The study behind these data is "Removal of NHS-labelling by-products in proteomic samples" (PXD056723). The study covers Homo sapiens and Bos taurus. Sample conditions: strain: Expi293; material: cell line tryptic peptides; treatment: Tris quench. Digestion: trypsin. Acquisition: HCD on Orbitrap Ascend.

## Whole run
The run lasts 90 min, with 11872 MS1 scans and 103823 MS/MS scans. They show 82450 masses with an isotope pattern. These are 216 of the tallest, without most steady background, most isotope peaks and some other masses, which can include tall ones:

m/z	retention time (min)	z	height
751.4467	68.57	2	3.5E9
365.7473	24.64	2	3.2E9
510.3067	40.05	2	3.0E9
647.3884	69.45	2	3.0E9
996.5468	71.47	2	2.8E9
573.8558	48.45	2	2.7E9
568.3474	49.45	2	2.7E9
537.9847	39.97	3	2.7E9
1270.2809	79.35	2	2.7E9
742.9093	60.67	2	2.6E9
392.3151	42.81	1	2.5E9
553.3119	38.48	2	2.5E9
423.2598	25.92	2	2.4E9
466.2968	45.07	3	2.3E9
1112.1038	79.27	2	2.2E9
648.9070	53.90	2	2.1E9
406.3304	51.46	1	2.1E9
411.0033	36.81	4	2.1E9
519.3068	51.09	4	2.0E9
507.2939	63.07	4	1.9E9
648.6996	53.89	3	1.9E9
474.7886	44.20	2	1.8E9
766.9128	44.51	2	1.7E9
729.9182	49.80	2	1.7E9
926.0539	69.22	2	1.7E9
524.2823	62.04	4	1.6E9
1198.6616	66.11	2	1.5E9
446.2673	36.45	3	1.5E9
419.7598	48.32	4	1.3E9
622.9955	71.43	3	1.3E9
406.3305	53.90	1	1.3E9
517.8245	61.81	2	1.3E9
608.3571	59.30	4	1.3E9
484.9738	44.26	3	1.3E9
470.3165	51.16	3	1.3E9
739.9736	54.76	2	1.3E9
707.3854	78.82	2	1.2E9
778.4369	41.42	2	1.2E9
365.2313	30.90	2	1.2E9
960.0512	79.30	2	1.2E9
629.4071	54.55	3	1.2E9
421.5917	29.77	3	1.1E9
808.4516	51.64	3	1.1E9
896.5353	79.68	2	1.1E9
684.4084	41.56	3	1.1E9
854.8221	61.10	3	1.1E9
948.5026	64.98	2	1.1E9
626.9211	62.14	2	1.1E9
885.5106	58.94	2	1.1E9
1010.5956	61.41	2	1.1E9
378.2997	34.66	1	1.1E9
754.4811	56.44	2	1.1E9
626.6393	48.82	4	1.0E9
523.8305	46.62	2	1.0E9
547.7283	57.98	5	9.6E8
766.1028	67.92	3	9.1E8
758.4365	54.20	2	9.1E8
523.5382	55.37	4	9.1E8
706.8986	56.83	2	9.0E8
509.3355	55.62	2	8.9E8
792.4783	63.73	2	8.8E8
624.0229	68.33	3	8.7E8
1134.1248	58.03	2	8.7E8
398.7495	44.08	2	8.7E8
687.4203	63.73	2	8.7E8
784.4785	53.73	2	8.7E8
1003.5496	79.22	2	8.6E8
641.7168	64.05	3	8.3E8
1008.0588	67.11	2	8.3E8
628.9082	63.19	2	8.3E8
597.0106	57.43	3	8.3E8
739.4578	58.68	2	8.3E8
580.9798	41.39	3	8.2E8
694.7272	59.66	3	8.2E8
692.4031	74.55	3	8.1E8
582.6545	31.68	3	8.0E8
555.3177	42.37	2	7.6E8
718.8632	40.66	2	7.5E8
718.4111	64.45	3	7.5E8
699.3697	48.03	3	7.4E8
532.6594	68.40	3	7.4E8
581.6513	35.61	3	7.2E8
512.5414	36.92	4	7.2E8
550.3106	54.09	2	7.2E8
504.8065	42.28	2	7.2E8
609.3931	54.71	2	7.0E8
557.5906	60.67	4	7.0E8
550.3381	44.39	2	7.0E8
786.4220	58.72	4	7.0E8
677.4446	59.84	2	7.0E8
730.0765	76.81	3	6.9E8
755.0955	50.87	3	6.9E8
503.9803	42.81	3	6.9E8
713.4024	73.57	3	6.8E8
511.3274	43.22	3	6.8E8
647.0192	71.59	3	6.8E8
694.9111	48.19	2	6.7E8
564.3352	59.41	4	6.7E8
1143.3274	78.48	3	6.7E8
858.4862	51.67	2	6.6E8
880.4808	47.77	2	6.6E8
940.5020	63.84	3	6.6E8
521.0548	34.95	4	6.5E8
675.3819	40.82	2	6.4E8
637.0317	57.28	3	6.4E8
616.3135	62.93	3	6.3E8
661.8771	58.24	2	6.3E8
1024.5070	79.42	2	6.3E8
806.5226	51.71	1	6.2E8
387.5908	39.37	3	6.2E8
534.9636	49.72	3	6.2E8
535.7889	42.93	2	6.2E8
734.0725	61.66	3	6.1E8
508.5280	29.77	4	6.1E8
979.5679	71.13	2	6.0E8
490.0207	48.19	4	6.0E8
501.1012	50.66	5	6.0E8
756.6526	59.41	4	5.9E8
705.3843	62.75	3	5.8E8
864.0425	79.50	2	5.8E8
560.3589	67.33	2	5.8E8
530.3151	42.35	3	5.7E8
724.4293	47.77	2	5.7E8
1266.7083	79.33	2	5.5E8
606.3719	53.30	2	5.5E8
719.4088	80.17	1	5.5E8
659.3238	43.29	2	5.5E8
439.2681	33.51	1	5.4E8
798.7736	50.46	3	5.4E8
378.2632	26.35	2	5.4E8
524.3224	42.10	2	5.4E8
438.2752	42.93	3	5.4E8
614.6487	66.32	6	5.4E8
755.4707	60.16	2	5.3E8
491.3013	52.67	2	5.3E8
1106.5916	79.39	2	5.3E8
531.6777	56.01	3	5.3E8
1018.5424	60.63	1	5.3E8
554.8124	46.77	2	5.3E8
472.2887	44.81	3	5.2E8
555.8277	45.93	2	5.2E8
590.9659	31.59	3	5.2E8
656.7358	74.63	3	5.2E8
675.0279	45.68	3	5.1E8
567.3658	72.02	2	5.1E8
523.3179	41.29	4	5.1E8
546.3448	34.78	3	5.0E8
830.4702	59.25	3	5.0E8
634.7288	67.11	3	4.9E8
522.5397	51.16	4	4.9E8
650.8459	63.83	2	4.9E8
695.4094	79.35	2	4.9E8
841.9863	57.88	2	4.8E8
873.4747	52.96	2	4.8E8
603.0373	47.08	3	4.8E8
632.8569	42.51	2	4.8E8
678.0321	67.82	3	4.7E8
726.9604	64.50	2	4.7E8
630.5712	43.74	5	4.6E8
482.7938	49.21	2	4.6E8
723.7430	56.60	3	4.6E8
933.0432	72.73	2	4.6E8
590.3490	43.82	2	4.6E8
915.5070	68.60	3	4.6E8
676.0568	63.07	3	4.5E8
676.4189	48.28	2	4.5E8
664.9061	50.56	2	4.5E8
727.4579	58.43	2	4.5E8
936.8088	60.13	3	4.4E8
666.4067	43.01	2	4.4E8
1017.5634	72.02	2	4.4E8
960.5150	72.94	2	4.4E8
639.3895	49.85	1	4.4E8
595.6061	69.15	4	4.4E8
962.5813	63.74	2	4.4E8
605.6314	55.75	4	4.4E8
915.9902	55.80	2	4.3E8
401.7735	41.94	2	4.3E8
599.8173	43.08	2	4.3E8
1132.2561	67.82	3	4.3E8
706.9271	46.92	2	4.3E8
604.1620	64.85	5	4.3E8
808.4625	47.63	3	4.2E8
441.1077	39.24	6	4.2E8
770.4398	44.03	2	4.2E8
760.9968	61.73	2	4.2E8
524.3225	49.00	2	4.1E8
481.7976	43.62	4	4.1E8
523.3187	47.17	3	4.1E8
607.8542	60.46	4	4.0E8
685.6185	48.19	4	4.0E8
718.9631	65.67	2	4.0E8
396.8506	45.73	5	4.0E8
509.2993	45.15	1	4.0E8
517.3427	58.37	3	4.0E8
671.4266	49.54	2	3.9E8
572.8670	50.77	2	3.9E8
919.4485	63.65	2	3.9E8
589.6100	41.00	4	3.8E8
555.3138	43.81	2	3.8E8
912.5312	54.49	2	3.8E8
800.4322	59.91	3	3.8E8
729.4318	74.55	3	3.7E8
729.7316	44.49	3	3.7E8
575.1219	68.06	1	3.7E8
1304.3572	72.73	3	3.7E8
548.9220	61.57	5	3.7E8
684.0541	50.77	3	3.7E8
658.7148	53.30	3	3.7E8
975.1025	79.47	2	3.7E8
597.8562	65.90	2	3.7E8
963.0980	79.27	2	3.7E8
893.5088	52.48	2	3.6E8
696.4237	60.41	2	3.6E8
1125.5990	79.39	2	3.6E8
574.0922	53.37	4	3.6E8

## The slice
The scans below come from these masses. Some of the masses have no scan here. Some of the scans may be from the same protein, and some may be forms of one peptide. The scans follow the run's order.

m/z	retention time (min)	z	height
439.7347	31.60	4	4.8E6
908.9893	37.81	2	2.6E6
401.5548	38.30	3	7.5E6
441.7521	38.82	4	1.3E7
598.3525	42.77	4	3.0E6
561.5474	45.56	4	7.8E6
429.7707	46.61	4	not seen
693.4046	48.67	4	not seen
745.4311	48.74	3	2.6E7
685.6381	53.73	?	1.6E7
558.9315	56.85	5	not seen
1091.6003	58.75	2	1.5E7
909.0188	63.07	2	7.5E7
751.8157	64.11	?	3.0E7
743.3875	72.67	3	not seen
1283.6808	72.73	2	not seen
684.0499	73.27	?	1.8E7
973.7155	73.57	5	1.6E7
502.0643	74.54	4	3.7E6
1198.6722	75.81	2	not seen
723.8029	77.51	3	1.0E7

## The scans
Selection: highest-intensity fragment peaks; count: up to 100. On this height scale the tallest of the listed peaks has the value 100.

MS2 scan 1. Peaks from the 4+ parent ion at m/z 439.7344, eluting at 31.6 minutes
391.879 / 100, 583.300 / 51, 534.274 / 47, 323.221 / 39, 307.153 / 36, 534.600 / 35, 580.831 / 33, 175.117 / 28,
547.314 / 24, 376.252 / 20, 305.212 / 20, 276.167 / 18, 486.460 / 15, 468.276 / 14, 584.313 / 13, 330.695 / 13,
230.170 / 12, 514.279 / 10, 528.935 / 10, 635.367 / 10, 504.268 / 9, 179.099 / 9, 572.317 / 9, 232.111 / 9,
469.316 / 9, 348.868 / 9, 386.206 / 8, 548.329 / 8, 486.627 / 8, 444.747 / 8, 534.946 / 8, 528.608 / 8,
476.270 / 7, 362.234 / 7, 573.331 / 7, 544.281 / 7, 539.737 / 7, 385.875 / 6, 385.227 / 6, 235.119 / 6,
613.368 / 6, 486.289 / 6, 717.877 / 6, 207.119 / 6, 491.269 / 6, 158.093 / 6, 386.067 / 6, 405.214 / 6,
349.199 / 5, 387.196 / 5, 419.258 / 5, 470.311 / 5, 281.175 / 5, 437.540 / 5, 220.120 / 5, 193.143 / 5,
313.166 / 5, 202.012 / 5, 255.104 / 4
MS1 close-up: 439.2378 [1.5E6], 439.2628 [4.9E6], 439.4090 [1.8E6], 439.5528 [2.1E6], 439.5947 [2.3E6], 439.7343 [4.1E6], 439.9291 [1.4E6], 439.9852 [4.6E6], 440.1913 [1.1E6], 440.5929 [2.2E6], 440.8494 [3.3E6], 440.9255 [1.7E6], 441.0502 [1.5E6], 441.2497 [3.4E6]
Proposed peptide: [TMTpro]-YDERIDRVETR
Confidence: 99%
Fragment matches: 175.117: y(1) +R | 276.167: y(2) +T | 405.214: y(3) +E | 504.268: y(4) +V | 330.695: y(5)++ +R | 444.747: y(7)++ +ID | 348.868: y(8)+++ +R | 391.879: y(9)+++ +E | 468.276: b(1) +[TMTpro]-Y | 583.300: b(2) +D | 491.269: b(5)++ +ERI | 158.093: y(1)-NH3 | 387.196: y(3)-H2O | 514.279: y(8)-NH3++ | 305.212: intact tag

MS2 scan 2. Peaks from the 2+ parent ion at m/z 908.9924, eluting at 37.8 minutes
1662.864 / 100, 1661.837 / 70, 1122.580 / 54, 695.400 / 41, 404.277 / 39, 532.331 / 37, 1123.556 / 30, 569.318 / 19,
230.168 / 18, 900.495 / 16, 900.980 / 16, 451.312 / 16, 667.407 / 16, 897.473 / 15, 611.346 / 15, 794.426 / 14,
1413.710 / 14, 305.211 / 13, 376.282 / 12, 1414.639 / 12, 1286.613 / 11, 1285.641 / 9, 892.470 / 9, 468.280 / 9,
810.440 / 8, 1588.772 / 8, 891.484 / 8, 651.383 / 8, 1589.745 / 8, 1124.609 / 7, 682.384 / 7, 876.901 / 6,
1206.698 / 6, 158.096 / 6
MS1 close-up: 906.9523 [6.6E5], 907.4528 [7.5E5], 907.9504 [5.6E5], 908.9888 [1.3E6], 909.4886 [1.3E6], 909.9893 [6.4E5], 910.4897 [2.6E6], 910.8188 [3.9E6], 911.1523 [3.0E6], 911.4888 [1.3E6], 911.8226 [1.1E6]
Proposed peptide: [TMTpro]-VQYPQSQAC[Carbamidomethyl]K[TMTpro]
Confidence: 99%
Fragment matches: 451.312: y(1) +K[TMTpro] | 611.346: y(2) +C[Carbamidomethyl] | 682.384: y(3) +A | 810.440: y(4) +Q | 897.473: y(5) +S | 1122.580: y(7) +PQ | 1285.641: y(8) +Y | 1413.710: y(9) +Q | 404.277: b(1) +[TMTpro]-V | 695.400: b(3) +QY | 376.282: a(1) | 667.407: a(3) | 305.211: intact tag

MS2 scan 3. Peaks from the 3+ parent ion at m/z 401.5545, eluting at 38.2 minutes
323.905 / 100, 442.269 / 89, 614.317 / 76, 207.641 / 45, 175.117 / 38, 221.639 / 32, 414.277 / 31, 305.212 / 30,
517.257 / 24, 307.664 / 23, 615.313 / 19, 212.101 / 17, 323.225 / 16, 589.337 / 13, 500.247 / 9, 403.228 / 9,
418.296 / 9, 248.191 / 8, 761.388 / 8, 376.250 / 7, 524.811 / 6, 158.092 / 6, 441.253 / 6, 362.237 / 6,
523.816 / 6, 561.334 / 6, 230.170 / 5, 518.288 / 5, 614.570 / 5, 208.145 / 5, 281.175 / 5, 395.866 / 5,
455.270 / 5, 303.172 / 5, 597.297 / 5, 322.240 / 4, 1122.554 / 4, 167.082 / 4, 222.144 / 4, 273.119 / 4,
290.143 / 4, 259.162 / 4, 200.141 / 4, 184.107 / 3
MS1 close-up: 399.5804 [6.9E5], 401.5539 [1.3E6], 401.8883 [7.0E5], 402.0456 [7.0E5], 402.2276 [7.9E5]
Proposed peptide: [TMTpro]-HFPNIDR
Confidence: 99%
Fragment matches: 175.117: y(1) +R | 290.143: y(2) +D | 403.228: y(3) +I | 614.317: y(5) +PN | 307.664: y(5)++ | 761.388: y(6) +F | 442.269: b(1) +[TMTpro]-H | 221.639: b(1)++ | 589.337: b(2) +F | 158.092: y(1)-NH3 | 273.119: y(2)-NH3 | 500.247: y(4)-NH3 | 597.297: y(5)-NH3 | 414.277: a(1) | 184.107: internal PN-CO | 212.101: internal PN | 305.212: intact tag

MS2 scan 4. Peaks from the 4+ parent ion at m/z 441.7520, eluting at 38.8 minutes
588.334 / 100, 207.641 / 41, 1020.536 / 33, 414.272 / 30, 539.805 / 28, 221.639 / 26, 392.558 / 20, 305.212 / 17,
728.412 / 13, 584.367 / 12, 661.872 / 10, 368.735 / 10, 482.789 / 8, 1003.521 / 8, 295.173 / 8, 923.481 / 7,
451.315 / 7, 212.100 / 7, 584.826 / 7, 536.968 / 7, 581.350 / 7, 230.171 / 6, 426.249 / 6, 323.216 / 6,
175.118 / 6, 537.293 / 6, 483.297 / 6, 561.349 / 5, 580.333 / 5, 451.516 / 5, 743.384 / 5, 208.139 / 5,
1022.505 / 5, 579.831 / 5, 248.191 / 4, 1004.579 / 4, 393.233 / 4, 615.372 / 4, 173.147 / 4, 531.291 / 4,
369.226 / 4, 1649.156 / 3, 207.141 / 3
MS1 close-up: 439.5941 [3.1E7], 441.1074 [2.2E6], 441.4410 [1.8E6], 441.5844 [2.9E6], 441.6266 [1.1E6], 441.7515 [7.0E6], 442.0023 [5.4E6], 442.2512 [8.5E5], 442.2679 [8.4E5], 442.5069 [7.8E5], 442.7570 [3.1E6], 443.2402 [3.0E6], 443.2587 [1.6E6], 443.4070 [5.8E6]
Proposed peptide: [TMTpro]-HFPNIDREK[TMTpro]
Confidence: 99%
Fragment matches: 451.315: y(1) +K[TMTpro] | 368.735: y(3)++ +RE | 426.249: y(4)++ +D | 482.789: y(5)++ +I | 539.805: y(6)++ +N | 588.334: y(7)++ +P | 392.558: y(7)+++ | 661.872: y(8)++ +F | 221.639: b(1)++ +[TMTpro]-H | 295.173: b(2)++ +F | 531.291: y(6)-NH3++ | 579.831: y(7)-NH3++ | 414.272: a(1) | 561.349: a(2) | 212.100: internal PN | 305.212: intact tag | 580.333: y(7)-NH3++ M+1

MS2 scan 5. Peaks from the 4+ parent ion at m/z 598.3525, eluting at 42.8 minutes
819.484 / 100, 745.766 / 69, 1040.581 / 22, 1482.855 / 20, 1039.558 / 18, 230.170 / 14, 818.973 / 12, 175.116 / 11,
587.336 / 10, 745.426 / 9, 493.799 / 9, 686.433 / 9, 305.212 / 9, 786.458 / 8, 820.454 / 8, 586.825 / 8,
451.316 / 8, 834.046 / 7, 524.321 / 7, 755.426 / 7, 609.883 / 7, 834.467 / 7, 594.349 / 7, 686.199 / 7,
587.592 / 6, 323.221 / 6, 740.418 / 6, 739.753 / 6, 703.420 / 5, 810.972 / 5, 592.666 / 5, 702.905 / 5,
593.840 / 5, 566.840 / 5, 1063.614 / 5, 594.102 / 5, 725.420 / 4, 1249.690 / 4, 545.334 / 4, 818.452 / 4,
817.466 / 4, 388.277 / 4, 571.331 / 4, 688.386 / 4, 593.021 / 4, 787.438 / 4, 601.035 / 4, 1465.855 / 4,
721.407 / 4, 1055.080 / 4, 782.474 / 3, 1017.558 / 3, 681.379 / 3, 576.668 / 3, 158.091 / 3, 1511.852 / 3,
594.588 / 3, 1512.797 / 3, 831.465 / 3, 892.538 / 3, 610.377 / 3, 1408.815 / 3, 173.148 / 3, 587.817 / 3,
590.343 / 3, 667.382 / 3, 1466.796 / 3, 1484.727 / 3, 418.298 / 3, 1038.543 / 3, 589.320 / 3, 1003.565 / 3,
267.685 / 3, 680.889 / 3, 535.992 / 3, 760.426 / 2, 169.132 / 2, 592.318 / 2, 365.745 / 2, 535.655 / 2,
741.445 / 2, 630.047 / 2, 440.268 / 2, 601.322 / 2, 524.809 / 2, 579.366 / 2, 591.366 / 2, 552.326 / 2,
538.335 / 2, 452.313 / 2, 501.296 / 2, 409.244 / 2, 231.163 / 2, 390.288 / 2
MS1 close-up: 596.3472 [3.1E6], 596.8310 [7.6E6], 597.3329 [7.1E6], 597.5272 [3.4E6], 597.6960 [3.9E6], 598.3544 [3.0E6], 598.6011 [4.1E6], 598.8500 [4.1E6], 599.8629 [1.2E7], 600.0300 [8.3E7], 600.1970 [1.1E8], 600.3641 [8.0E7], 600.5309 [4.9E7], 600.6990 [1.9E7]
Proposed peptide: [TMTpro]-RTPVIDADK[TMTpro]PVSSQLR
Confidence: 90%
Fragment matches: 175.116: y(1) +R | 786.458: y(7) | 609.883: y(8)++ +K[TMTpro] | 667.382: y(9)++ +D | 702.905: y(10)++ +A | 760.426: y(11)++ +D | 231.163: b(1)++ +[TMTpro]-R | 493.799: b(6)++ | 586.825: b(8)++ +AD | 535.655: b(9)+++ +K[TMTpro] | 601.035: b(11)+++ +PV | 630.047: b(12)+++ +S | 158.091: y(1)-NH3 | 545.334: b(2)-NH3 | 741.445: b(4)-NH3 | 892.538: b(11)-NH3++ | 594.102: p-NH3++++ | 305.212: intact tag | 535.992: b(9)+++ M+1 | 594.349: p-NH3++++ M+1

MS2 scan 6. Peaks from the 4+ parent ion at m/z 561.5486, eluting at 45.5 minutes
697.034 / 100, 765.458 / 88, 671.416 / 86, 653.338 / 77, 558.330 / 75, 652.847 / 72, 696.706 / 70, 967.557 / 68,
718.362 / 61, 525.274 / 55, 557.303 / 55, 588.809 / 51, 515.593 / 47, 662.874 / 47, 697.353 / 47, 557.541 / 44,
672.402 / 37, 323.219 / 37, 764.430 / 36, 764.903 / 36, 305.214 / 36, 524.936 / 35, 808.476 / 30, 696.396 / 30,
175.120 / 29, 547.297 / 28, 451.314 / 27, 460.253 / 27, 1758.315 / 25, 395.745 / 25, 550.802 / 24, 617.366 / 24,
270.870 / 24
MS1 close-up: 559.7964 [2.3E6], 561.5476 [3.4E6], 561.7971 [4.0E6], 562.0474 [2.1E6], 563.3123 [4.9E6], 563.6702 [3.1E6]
Proposed peptide: [TMTpro]-RSELEEQQMHLNVGLR
Confidence: 99%
Fragment matches: 175.120: y(1) +R | 558.330: y(5) | 671.416: y(6) +L | 808.476: y(7) +H | 395.745: b(4)++ | 460.253: b(5)++ +E | 588.809: b(7)++ +EQ | 652.847: b(8)++ +Q | 718.362: b(9)++ +M | 524.936: b(10)+++ +H | 557.303: p-NH3++++ | 305.214: intact tag | 525.274: b(10)+++ M+1

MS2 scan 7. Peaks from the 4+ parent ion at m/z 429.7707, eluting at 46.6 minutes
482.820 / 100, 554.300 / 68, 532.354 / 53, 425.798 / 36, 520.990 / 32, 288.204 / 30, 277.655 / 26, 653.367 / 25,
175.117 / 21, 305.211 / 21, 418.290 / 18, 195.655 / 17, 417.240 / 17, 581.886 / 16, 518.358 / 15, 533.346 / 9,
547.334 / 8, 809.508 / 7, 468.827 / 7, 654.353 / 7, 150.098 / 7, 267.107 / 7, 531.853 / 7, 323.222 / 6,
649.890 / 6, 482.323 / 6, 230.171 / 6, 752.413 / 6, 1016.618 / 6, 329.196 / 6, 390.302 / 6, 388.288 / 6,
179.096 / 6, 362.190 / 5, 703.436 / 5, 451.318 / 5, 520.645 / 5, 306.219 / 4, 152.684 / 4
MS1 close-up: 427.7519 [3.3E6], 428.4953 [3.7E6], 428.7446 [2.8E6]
Proposed peptide: [TMTpro]-IK[TMTpro]NVVHELR
Confidence: 99%
Fragment matches: 175.117: y(1) +R | 288.204: y(2) +L | 417.240: y(3) +E | 554.300: y(4) +H | 277.655: y(4)++ | 653.367: y(5) +V | 649.890: y(8)++ +K[TMTpro]NV | 418.290: b(1) +[TMTpro]-I | 425.798: b(2)++ +K[TMTpro] | 482.820: b(3)++ +N | 532.354: b(4)++ +V | 581.886: b(5)++ +V | 390.302: a(1) | 267.107: internal HE | 305.211: intact tag

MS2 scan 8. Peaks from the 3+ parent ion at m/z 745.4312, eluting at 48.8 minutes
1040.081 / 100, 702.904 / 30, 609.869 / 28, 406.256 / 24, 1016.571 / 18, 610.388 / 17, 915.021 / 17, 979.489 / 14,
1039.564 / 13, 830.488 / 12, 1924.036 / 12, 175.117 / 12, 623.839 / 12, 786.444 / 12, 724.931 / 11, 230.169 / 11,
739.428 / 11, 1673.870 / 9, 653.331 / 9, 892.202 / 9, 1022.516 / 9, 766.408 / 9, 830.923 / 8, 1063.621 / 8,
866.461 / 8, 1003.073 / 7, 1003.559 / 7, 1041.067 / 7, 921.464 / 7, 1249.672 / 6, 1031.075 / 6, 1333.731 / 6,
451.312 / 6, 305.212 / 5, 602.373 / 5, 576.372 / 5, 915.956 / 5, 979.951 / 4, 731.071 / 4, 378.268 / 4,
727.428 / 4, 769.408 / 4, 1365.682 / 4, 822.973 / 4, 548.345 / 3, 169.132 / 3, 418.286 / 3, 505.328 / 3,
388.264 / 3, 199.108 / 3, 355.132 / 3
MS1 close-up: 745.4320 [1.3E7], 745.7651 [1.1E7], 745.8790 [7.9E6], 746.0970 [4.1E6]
Against scan 5, the neutral mass is about 156.11 Da lighter. Recurring here: scan 5's y(1), y(7), y(8)++ and y(10)++.
Proposed peptide: [TMTpro]-TPVIDADK[TMTpro]PVSSQLR
Confidence: 90%
Fragment matches: 175.117: y(1) +R | 786.444: y(7) | 609.869: y(8)++ +K[TMTpro] | 702.904: y(10)++ +AD | 915.021: y(14)++ | 406.256: b(1) +[TMTpro]-T | 602.373: b(3) +PV | 830.488: b(5) +ID | 1016.571: b(7) +AD | 724.931: b(8)++ +K[TMTpro] | 822.973: b(10)++ +PV | 769.408: y(7)-NH3 | 378.268: a(1) | 739.428: p-H2O+++ | 305.212: intact tag

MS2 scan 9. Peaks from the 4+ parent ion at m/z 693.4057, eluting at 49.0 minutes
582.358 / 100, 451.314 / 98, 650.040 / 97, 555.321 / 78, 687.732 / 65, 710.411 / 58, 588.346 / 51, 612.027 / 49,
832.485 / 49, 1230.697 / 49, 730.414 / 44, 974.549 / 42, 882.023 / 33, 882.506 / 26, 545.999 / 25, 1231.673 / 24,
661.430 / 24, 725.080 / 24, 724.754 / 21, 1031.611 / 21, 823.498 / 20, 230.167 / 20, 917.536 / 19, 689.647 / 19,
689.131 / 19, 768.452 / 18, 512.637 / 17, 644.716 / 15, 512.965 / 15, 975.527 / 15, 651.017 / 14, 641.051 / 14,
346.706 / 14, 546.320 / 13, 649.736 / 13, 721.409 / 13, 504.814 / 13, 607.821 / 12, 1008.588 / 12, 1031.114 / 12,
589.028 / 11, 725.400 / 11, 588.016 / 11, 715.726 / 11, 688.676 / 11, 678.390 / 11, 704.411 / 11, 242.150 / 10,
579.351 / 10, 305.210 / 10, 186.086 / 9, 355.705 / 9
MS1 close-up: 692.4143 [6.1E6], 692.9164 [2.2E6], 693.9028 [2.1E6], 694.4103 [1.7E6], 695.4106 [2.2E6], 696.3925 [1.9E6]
Proposed peptide: [TMTpro]-RK[TMTpro]DSAIQQQVANLQMK[TMTpro]
Confidence: 99%
Fragment matches: 451.314: y(1) +K[TMTpro] | 582.358: y(2) +M | 710.411: y(3) +Q | 355.705: y(3)++ | 823.498: y(4) +L | 1008.588: y(6) +AN | 504.814: b(3)++ +[TMTpro]-RK[TMTpro]D | 768.452: b(8)++ | 512.637: b(8)+++ | 832.485: b(9)++ +Q | 555.321: b(9)+++ | 882.023: b(10)++ +V | 588.346: b(10)+++ | 917.536: b(11)++ +A | 612.027: b(11)+++ | 974.549: b(12)++ +N | 650.040: b(12)+++ | 1031.114: b(13)++ +L | 687.732: b(13)+++ | 730.414: b(14)+++ +Q | 186.086: internal AN | 305.210: intact tag | 1031.611: b(13)++ M+1

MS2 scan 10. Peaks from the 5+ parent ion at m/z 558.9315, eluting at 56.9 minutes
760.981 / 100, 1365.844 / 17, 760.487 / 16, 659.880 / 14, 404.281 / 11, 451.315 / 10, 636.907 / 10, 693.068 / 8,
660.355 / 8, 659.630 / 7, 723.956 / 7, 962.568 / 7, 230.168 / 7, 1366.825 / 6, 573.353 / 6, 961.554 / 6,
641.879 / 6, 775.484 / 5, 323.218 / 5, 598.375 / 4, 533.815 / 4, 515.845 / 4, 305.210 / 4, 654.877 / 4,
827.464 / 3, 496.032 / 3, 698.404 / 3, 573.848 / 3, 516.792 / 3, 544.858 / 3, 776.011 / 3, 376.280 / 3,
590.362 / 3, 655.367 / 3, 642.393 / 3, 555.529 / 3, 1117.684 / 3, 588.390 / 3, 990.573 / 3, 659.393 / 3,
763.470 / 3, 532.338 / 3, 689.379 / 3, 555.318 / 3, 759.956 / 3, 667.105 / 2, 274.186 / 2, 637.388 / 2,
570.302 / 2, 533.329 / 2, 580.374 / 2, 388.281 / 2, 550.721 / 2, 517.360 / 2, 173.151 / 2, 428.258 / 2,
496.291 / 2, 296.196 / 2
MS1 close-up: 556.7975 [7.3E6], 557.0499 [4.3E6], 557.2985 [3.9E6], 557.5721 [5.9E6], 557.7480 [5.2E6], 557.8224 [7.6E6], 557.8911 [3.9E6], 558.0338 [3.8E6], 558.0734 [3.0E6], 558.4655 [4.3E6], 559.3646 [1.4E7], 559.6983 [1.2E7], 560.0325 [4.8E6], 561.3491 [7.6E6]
Proposed peptide: [TMTpro]-VK[TMTpro]DDIESLHDK[TMTpro]FK[TMTpro]
Confidence: 90%
Fragment matches: 451.315: y(1) +K[TMTpro] | 598.375: y(2) +F | 515.845: y(3)++ +K[TMTpro] | 573.353: y(4)++ +D | 641.879: y(5)++ +H | 428.258: y(5)+++ | 404.281: b(1) +[TMTpro]-V | 533.815: b(4)++ +K[TMTpro]DD | 590.362: b(5)++ +I | 654.877: b(6)++ +E | 698.404: b(7)++ +S | 580.374: y(2)-H2O | 689.379: b(7)-H2O++ | 376.280: a(1) | 555.318: p-H2O^5 | 555.529: p-NH3^5 | 305.210: intact tag

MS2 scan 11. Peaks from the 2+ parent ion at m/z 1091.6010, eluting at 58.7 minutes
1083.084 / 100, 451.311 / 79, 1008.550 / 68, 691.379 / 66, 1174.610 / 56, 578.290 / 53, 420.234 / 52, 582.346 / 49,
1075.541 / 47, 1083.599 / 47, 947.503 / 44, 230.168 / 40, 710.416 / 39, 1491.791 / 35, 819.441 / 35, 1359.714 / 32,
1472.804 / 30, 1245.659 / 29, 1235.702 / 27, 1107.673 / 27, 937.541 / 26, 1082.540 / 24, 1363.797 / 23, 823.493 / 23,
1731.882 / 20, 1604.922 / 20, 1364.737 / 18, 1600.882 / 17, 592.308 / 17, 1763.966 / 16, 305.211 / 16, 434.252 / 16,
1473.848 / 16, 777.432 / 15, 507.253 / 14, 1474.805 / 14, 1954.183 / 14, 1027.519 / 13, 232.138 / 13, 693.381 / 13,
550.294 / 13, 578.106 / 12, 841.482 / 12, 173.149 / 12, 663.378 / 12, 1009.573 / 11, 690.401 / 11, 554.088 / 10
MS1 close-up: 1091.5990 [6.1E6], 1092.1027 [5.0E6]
Compared with scan 9, this peptide measures about 588.41 Da lighter. The peaks in common include that scan's y(1), y(2), y(3) and y(4).
Proposed peptide: [TMTpro]-DSAIQQQVANLQMK[TMTpro]
Confidence: 99%
Fragment matches: 451.311: y(1) +K[TMTpro] | 582.346: y(2) +M | 710.416: y(3) +Q | 823.493: y(4) +L | 937.541: y(5) +N | 1107.673: y(7) +VA | 1235.702: y(8) +Q | 1491.791: y(10) +QQ | 1604.922: y(11) +I | 420.234: b(1) +[TMTpro]-D | 691.379: b(4) +SAI | 819.441: b(5) +Q | 947.503: b(6) +Q | 1174.610: b(8) +QV | 1245.659: b(9) +A | 1359.714: b(10) +N | 1472.804: b(11) +L | 1600.882: b(12) +Q | 1731.882: b(13) +M | 693.381: y(3)-NH3 | 1474.805: y(10)-NH3 | 1083.084: p-NH3++ | 305.211: intact tag

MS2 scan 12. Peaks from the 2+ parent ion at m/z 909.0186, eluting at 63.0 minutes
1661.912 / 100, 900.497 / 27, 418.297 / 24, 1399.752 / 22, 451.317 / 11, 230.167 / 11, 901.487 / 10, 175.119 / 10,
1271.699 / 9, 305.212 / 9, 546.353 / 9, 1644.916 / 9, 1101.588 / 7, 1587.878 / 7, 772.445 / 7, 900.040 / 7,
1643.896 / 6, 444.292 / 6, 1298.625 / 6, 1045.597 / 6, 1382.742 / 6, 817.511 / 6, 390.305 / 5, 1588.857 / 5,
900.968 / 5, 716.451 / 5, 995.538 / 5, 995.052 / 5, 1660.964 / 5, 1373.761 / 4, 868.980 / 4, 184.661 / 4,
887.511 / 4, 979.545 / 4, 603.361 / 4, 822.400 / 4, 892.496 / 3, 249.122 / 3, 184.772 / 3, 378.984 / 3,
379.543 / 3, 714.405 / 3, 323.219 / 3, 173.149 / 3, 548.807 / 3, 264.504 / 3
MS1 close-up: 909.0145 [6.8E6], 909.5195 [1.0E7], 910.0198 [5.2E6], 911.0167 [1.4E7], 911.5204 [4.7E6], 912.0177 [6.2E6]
Proposed peptide: [TMTpro]-IQGLTVEQAEAVVR
Confidence: 99%
Fragment matches: 175.119: y(1) +R | 444.292: y(4) +AVV | 772.445: y(7) +QAE | 901.487: y(8) +E | 1101.588: y(10) +TV | 1271.699: y(12) +GL | 1399.752: y(13) +Q | 418.297: b(1) +[TMTpro]-I | 546.353: b(2) +Q | 716.451: b(4) +GL | 817.511: b(5) +T | 1373.761: b(10) | 1382.742: y(13)-NH3 | 390.305: a(1) | 900.497: p-NH3++ | 305.212: intact tag

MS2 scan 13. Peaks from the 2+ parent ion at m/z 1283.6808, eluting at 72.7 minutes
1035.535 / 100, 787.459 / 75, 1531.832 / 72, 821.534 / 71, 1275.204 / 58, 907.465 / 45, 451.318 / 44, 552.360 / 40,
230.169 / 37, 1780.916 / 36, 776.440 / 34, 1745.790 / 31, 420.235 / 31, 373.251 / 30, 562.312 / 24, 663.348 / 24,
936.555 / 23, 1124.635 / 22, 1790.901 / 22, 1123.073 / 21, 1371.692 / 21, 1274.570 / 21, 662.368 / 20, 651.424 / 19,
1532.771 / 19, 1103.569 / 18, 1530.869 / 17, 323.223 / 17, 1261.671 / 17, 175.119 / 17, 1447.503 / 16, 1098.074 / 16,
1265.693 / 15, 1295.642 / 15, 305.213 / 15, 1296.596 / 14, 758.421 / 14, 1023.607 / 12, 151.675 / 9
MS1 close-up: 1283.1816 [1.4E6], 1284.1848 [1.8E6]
Proposed peptide: [TMTpro]-DAATIMQPYFTSN[Deamidated]GLVTK[TMTpro]
Confidence: 99%
Fragment matches: 451.318: y(1) +K[TMTpro] | 552.360: y(2) +T | 651.424: y(3) +V | 821.534: y(5) +GL | 936.555: y(6) +N[Deamidated] | 1023.607: y(7) +S | 1124.635: y(8) +T | 1531.832: y(11) +PYF | 1790.901: y(13) +MQ | 420.235: b(1) +[TMTpro]-D | 562.312: b(3) +AA | 663.348: b(4) +T | 776.440: b(5) +I | 907.465: b(6) +M | 1035.535: b(7) +Q | 1295.642: b(9) +PY | 1745.790: b(13) | 758.421: b(5)-H2O | 305.213: intact tag

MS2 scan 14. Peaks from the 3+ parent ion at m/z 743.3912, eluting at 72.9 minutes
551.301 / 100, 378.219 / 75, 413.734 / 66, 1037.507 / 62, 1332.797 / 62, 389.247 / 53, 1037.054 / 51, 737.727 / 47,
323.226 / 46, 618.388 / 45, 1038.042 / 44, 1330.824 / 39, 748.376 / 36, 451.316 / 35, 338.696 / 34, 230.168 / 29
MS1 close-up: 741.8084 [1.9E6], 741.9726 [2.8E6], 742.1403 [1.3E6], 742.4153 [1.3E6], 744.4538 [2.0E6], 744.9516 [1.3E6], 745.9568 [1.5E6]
Proposed peptide: [TMTpro]-ALEHAFQLEHIMDLTR
Confidence: 90%
Fragment matches: 389.247: y(3) +LTR | 378.219: b(4)++ | 413.734: b(5)++ +A | 551.301: b(7)++ +FQ

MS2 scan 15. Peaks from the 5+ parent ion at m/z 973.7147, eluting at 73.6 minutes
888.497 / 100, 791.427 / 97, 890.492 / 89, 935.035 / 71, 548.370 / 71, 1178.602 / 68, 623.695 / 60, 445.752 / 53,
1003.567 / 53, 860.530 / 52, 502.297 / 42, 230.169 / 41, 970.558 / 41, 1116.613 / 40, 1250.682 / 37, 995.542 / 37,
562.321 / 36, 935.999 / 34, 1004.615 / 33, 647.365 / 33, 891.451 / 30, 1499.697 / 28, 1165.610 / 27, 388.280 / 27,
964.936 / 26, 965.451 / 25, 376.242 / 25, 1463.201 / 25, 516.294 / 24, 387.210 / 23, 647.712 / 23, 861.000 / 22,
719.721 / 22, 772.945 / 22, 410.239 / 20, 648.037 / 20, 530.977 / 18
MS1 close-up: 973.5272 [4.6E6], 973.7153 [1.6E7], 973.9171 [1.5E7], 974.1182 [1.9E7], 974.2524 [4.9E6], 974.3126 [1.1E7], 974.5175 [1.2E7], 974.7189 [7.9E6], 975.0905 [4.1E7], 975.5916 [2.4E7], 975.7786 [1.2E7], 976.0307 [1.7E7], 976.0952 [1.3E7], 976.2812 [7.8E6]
Proposed peptide: [TMTpro]-AWTQVLLGQAEDK[TMTpro]AEVDMDTDAPQVSHK[TMTpro]PGGEPK[TMTpro]
Confidence: 60%
Fragment matches: 548.370: y(2) +PK[TMTpro] | 888.497: y(6) | 772.945: y(9)++ +SHK[TMTpro] | 935.035: y(12)++ +PQV | 623.695: y(12)+++ | 970.558: y(13)++ +A | 647.365: y(13)+++ | 376.242: b(1) +[TMTpro]-A | 562.321: b(2) +W | 791.427: b(4) +TQ | 890.492: b(5) +V | 1003.567: b(6) +L | 1463.201: b(21)++ | 1116.613: b(15)-NH3++

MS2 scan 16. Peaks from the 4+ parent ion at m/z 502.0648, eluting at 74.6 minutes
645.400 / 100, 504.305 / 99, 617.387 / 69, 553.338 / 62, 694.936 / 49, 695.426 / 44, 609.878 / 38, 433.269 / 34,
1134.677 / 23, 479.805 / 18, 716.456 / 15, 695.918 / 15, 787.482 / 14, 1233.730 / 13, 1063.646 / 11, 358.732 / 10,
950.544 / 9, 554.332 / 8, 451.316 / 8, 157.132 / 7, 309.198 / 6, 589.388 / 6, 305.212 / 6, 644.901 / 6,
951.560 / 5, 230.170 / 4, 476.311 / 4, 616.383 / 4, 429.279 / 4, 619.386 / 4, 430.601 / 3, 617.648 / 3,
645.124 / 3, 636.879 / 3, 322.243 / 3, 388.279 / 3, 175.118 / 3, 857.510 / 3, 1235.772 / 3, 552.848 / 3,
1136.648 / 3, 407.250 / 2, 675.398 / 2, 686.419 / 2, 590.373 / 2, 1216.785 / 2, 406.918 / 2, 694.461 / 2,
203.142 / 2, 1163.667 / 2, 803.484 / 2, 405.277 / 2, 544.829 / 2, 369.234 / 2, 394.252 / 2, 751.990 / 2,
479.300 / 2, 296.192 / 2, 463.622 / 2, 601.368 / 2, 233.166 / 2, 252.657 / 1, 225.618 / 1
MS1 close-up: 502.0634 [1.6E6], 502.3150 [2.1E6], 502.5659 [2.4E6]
Proposed peptide: [TMTpro]-QALVAIFTHLRK[TMTpro]
Confidence: 99%
Fragment matches: 451.316: y(1) +K[TMTpro] | 203.142: y(2)+++ +R | 429.279: y(4)++ +HL | 479.805: y(5)++ +T | 553.338: y(6)++ +F | 609.878: y(7)++ +I | 406.918: y(7)+++ | 645.400: y(8)++ +A | 430.601: y(8)+++ | 694.936: y(9)++ +V | 463.622: y(9)+++ | 433.269: b(1) +[TMTpro]-Q | 504.305: b(2) +A | 617.387: b(3) +L | 716.456: b(4) +V | 544.829: y(6)-NH3++ | 601.368: y(7)-NH3++ | 636.879: y(8)-NH3++ | 686.419: y(9)-NH3++ | 405.277: a(1) | 476.311: a(2) | 589.388: a(3) | 407.250: internal HLR | 305.212: intact tag

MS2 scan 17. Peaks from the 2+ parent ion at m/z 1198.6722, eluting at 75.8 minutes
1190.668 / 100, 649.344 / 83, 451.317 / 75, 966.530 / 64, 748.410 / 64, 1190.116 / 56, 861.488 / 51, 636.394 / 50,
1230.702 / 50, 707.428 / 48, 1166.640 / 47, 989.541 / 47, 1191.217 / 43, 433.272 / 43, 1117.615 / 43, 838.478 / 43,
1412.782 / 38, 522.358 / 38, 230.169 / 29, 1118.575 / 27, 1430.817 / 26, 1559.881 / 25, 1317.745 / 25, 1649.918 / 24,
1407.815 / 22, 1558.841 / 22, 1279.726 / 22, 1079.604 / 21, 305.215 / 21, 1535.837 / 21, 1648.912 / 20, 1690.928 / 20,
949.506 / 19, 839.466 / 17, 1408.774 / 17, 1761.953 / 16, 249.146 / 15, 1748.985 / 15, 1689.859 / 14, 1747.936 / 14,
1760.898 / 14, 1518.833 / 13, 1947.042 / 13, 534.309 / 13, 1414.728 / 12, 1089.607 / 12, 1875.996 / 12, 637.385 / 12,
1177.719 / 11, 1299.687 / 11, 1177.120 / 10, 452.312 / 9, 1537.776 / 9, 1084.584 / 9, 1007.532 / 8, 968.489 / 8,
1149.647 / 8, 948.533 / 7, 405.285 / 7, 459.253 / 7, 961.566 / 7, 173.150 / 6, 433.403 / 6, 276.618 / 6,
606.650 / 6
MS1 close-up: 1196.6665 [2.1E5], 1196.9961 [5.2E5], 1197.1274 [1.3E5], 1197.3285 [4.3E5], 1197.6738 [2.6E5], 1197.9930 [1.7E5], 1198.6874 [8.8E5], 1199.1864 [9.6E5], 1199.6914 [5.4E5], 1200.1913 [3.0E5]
Proposed peptide: [TMTpro]-QTDVLQQLSIQMANAK[TMTpro]
Confidence: 99%
Fragment matches: 451.317: y(1) +K[TMTpro] | 522.358: y(2) +A | 636.394: y(3) +N | 707.428: y(4) +A | 838.478: y(5) +M | 966.530: y(6) +Q | 1079.604: y(7) +I | 1166.640: y(8) +S | 1279.726: y(9) +L | 1407.815: y(10) +Q | 1535.837: y(11) +Q | 1648.912: y(12) +L | 433.272: b(1) +[TMTpro]-Q | 534.309: b(2) +T | 649.344: b(3) +D | 748.410: b(4) +V | 861.488: b(5) +L | 989.541: b(6) +Q | 1117.615: b(7) +Q | 1230.702: b(8) +L | 1317.745: b(9) +S | 1430.817: b(10) +I | 1558.841: b(11) +Q | 949.506: y(6)-NH3 | 1149.647: y(8)-NH3 | 1518.833: y(11)-NH3 | 1947.042: y(15)-NH3 | 1412.782: b(10)-H2O | 405.285: a(1) | 1089.607: a(7) | 305.215: intact tag | 1649.918: y(12) M+1

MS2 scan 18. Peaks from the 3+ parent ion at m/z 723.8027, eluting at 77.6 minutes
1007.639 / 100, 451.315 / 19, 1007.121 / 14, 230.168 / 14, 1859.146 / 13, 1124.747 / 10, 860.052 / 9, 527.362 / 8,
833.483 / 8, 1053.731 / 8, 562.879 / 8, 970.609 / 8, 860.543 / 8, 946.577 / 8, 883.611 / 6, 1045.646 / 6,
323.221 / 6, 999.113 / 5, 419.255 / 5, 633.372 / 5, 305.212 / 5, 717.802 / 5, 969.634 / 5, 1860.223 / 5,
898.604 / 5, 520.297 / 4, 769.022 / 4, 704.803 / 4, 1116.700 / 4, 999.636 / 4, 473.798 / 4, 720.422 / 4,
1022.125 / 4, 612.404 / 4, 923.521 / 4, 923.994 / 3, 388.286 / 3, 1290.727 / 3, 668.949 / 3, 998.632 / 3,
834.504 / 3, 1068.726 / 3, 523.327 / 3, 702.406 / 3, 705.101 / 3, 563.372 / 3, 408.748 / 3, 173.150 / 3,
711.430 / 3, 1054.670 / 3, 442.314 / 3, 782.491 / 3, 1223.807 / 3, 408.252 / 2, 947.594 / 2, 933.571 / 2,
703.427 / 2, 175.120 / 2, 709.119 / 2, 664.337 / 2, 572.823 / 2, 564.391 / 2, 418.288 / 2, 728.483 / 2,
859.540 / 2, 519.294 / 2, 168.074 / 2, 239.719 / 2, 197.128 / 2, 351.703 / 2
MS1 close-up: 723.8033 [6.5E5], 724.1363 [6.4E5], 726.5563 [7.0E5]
Proposed peptide: [TMTpro]-NTISLLVAGLK[TMTpro]K[TMTpro]
Confidence: 99%
Fragment matches: 451.315: y(1) +K[TMTpro] | 883.611: y(2) +K[TMTpro] | 442.314: y(2)++ | 1053.731: y(4) +GL | 527.362: y(4)++ | 1124.747: y(5) +A | 562.879: y(5)++ | 1223.807: y(6) +V | 612.404: y(6)++ | 668.949: y(7)++ +L | 769.022: y(9)++ +SL | 419.255: b(1) +[TMTpro]-N | 520.297: b(2) +T | 633.372: b(3) +I | 720.422: b(4) +S | 833.483: b(5) +L | 946.577: b(6) +L | 1045.646: b(7) +V | 1116.700: b(8) +A | 860.052: b(11)++ +GLK[TMTpro] | 702.406: b(4)-H2O | 717.802: p-H2O+++ | 305.212: intact tag

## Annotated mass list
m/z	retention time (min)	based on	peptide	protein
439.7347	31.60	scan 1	[TMTpro]-YDERIDRVETR	DYNC1H1
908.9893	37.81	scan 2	[TMTpro]-VQYPQSQAC[Carbamidomethyl]K[TMTpro]	DYNC1H1
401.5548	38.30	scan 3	[TMTpro]-HFPNIDR	DYNC1H1
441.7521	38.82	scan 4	[TMTpro]-HFPNIDREK[TMTpro]	DYNC1H1
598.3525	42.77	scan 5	[TMTpro]-RTPVIDADK[TMTpro]PVSSQLR	DYNC1H1
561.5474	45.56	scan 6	[TMTpro]-RSELEEQQMHLNVGLR	DYNC1H1
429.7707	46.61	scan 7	[TMTpro]-IK[TMTpro]NVVHELR	DYNC1H1
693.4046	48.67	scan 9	[TMTpro]-RK[TMTpro]DSAIQQQVANLQMK[TMTpro]	DYNC1H1
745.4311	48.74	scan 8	[TMTpro]-TPVIDADK[TMTpro]PVSSQLR	DYNC1H1
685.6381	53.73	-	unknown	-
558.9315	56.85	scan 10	[TMTpro]-VK[TMTpro]DDIESLHDK[TMTpro]FK[TMTpro]	DYNC1H1
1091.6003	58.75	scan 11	[TMTpro]-DSAIQQQVANLQMK[TMTpro]	DYNC1H1
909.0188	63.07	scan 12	[TMTpro]-IQGLTVEQAEAVVR	DYNC1H1
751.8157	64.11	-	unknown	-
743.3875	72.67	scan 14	[TMTpro]-ALEHAFQLEHIMDLTR	DYNC1H1
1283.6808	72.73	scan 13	[TMTpro]-DAATIMQPYFTSN[Deamidated]GLVTK[TMTpro]	DYNC1H1
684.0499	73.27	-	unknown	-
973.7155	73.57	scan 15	[TMTpro]-AWTQVLLGQAEDK[TMTpro]AEVDMDTDAPQVSHK[TMTpro]PGGEPK[TMTpro] (uncertain)	DYNC1H1, if the peptide is right
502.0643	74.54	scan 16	[TMTpro]-QALVAIFTHLRK[TMTpro]	DYNC1H1
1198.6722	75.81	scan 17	[TMTpro]-QTDVLQQLSIQMANAK[TMTpro]	DYNC1H1
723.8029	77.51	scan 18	[TMTpro]-NTISLLVAGLK[TMTpro]K[TMTpro]	DYNC1H1

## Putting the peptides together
- Scans 1, 2, 3, 4, 5, 6, 7, 8, 9, 10, 11, 12, 13, 14, 16, 17 and 18: 17 peptides of Cytoplasmic dynein 1 heavy chain 1 (DYNC1H1, Q14204). These scans cover residues 121-136, 355-366, 553-563, 612-634, 799-810, 955-963, 1227-1242, 1850-1865, 2418-2451, 2857-2865, 3191-3206 and 3924-3937 of its 4646 residues. Scan 15 may belong here too.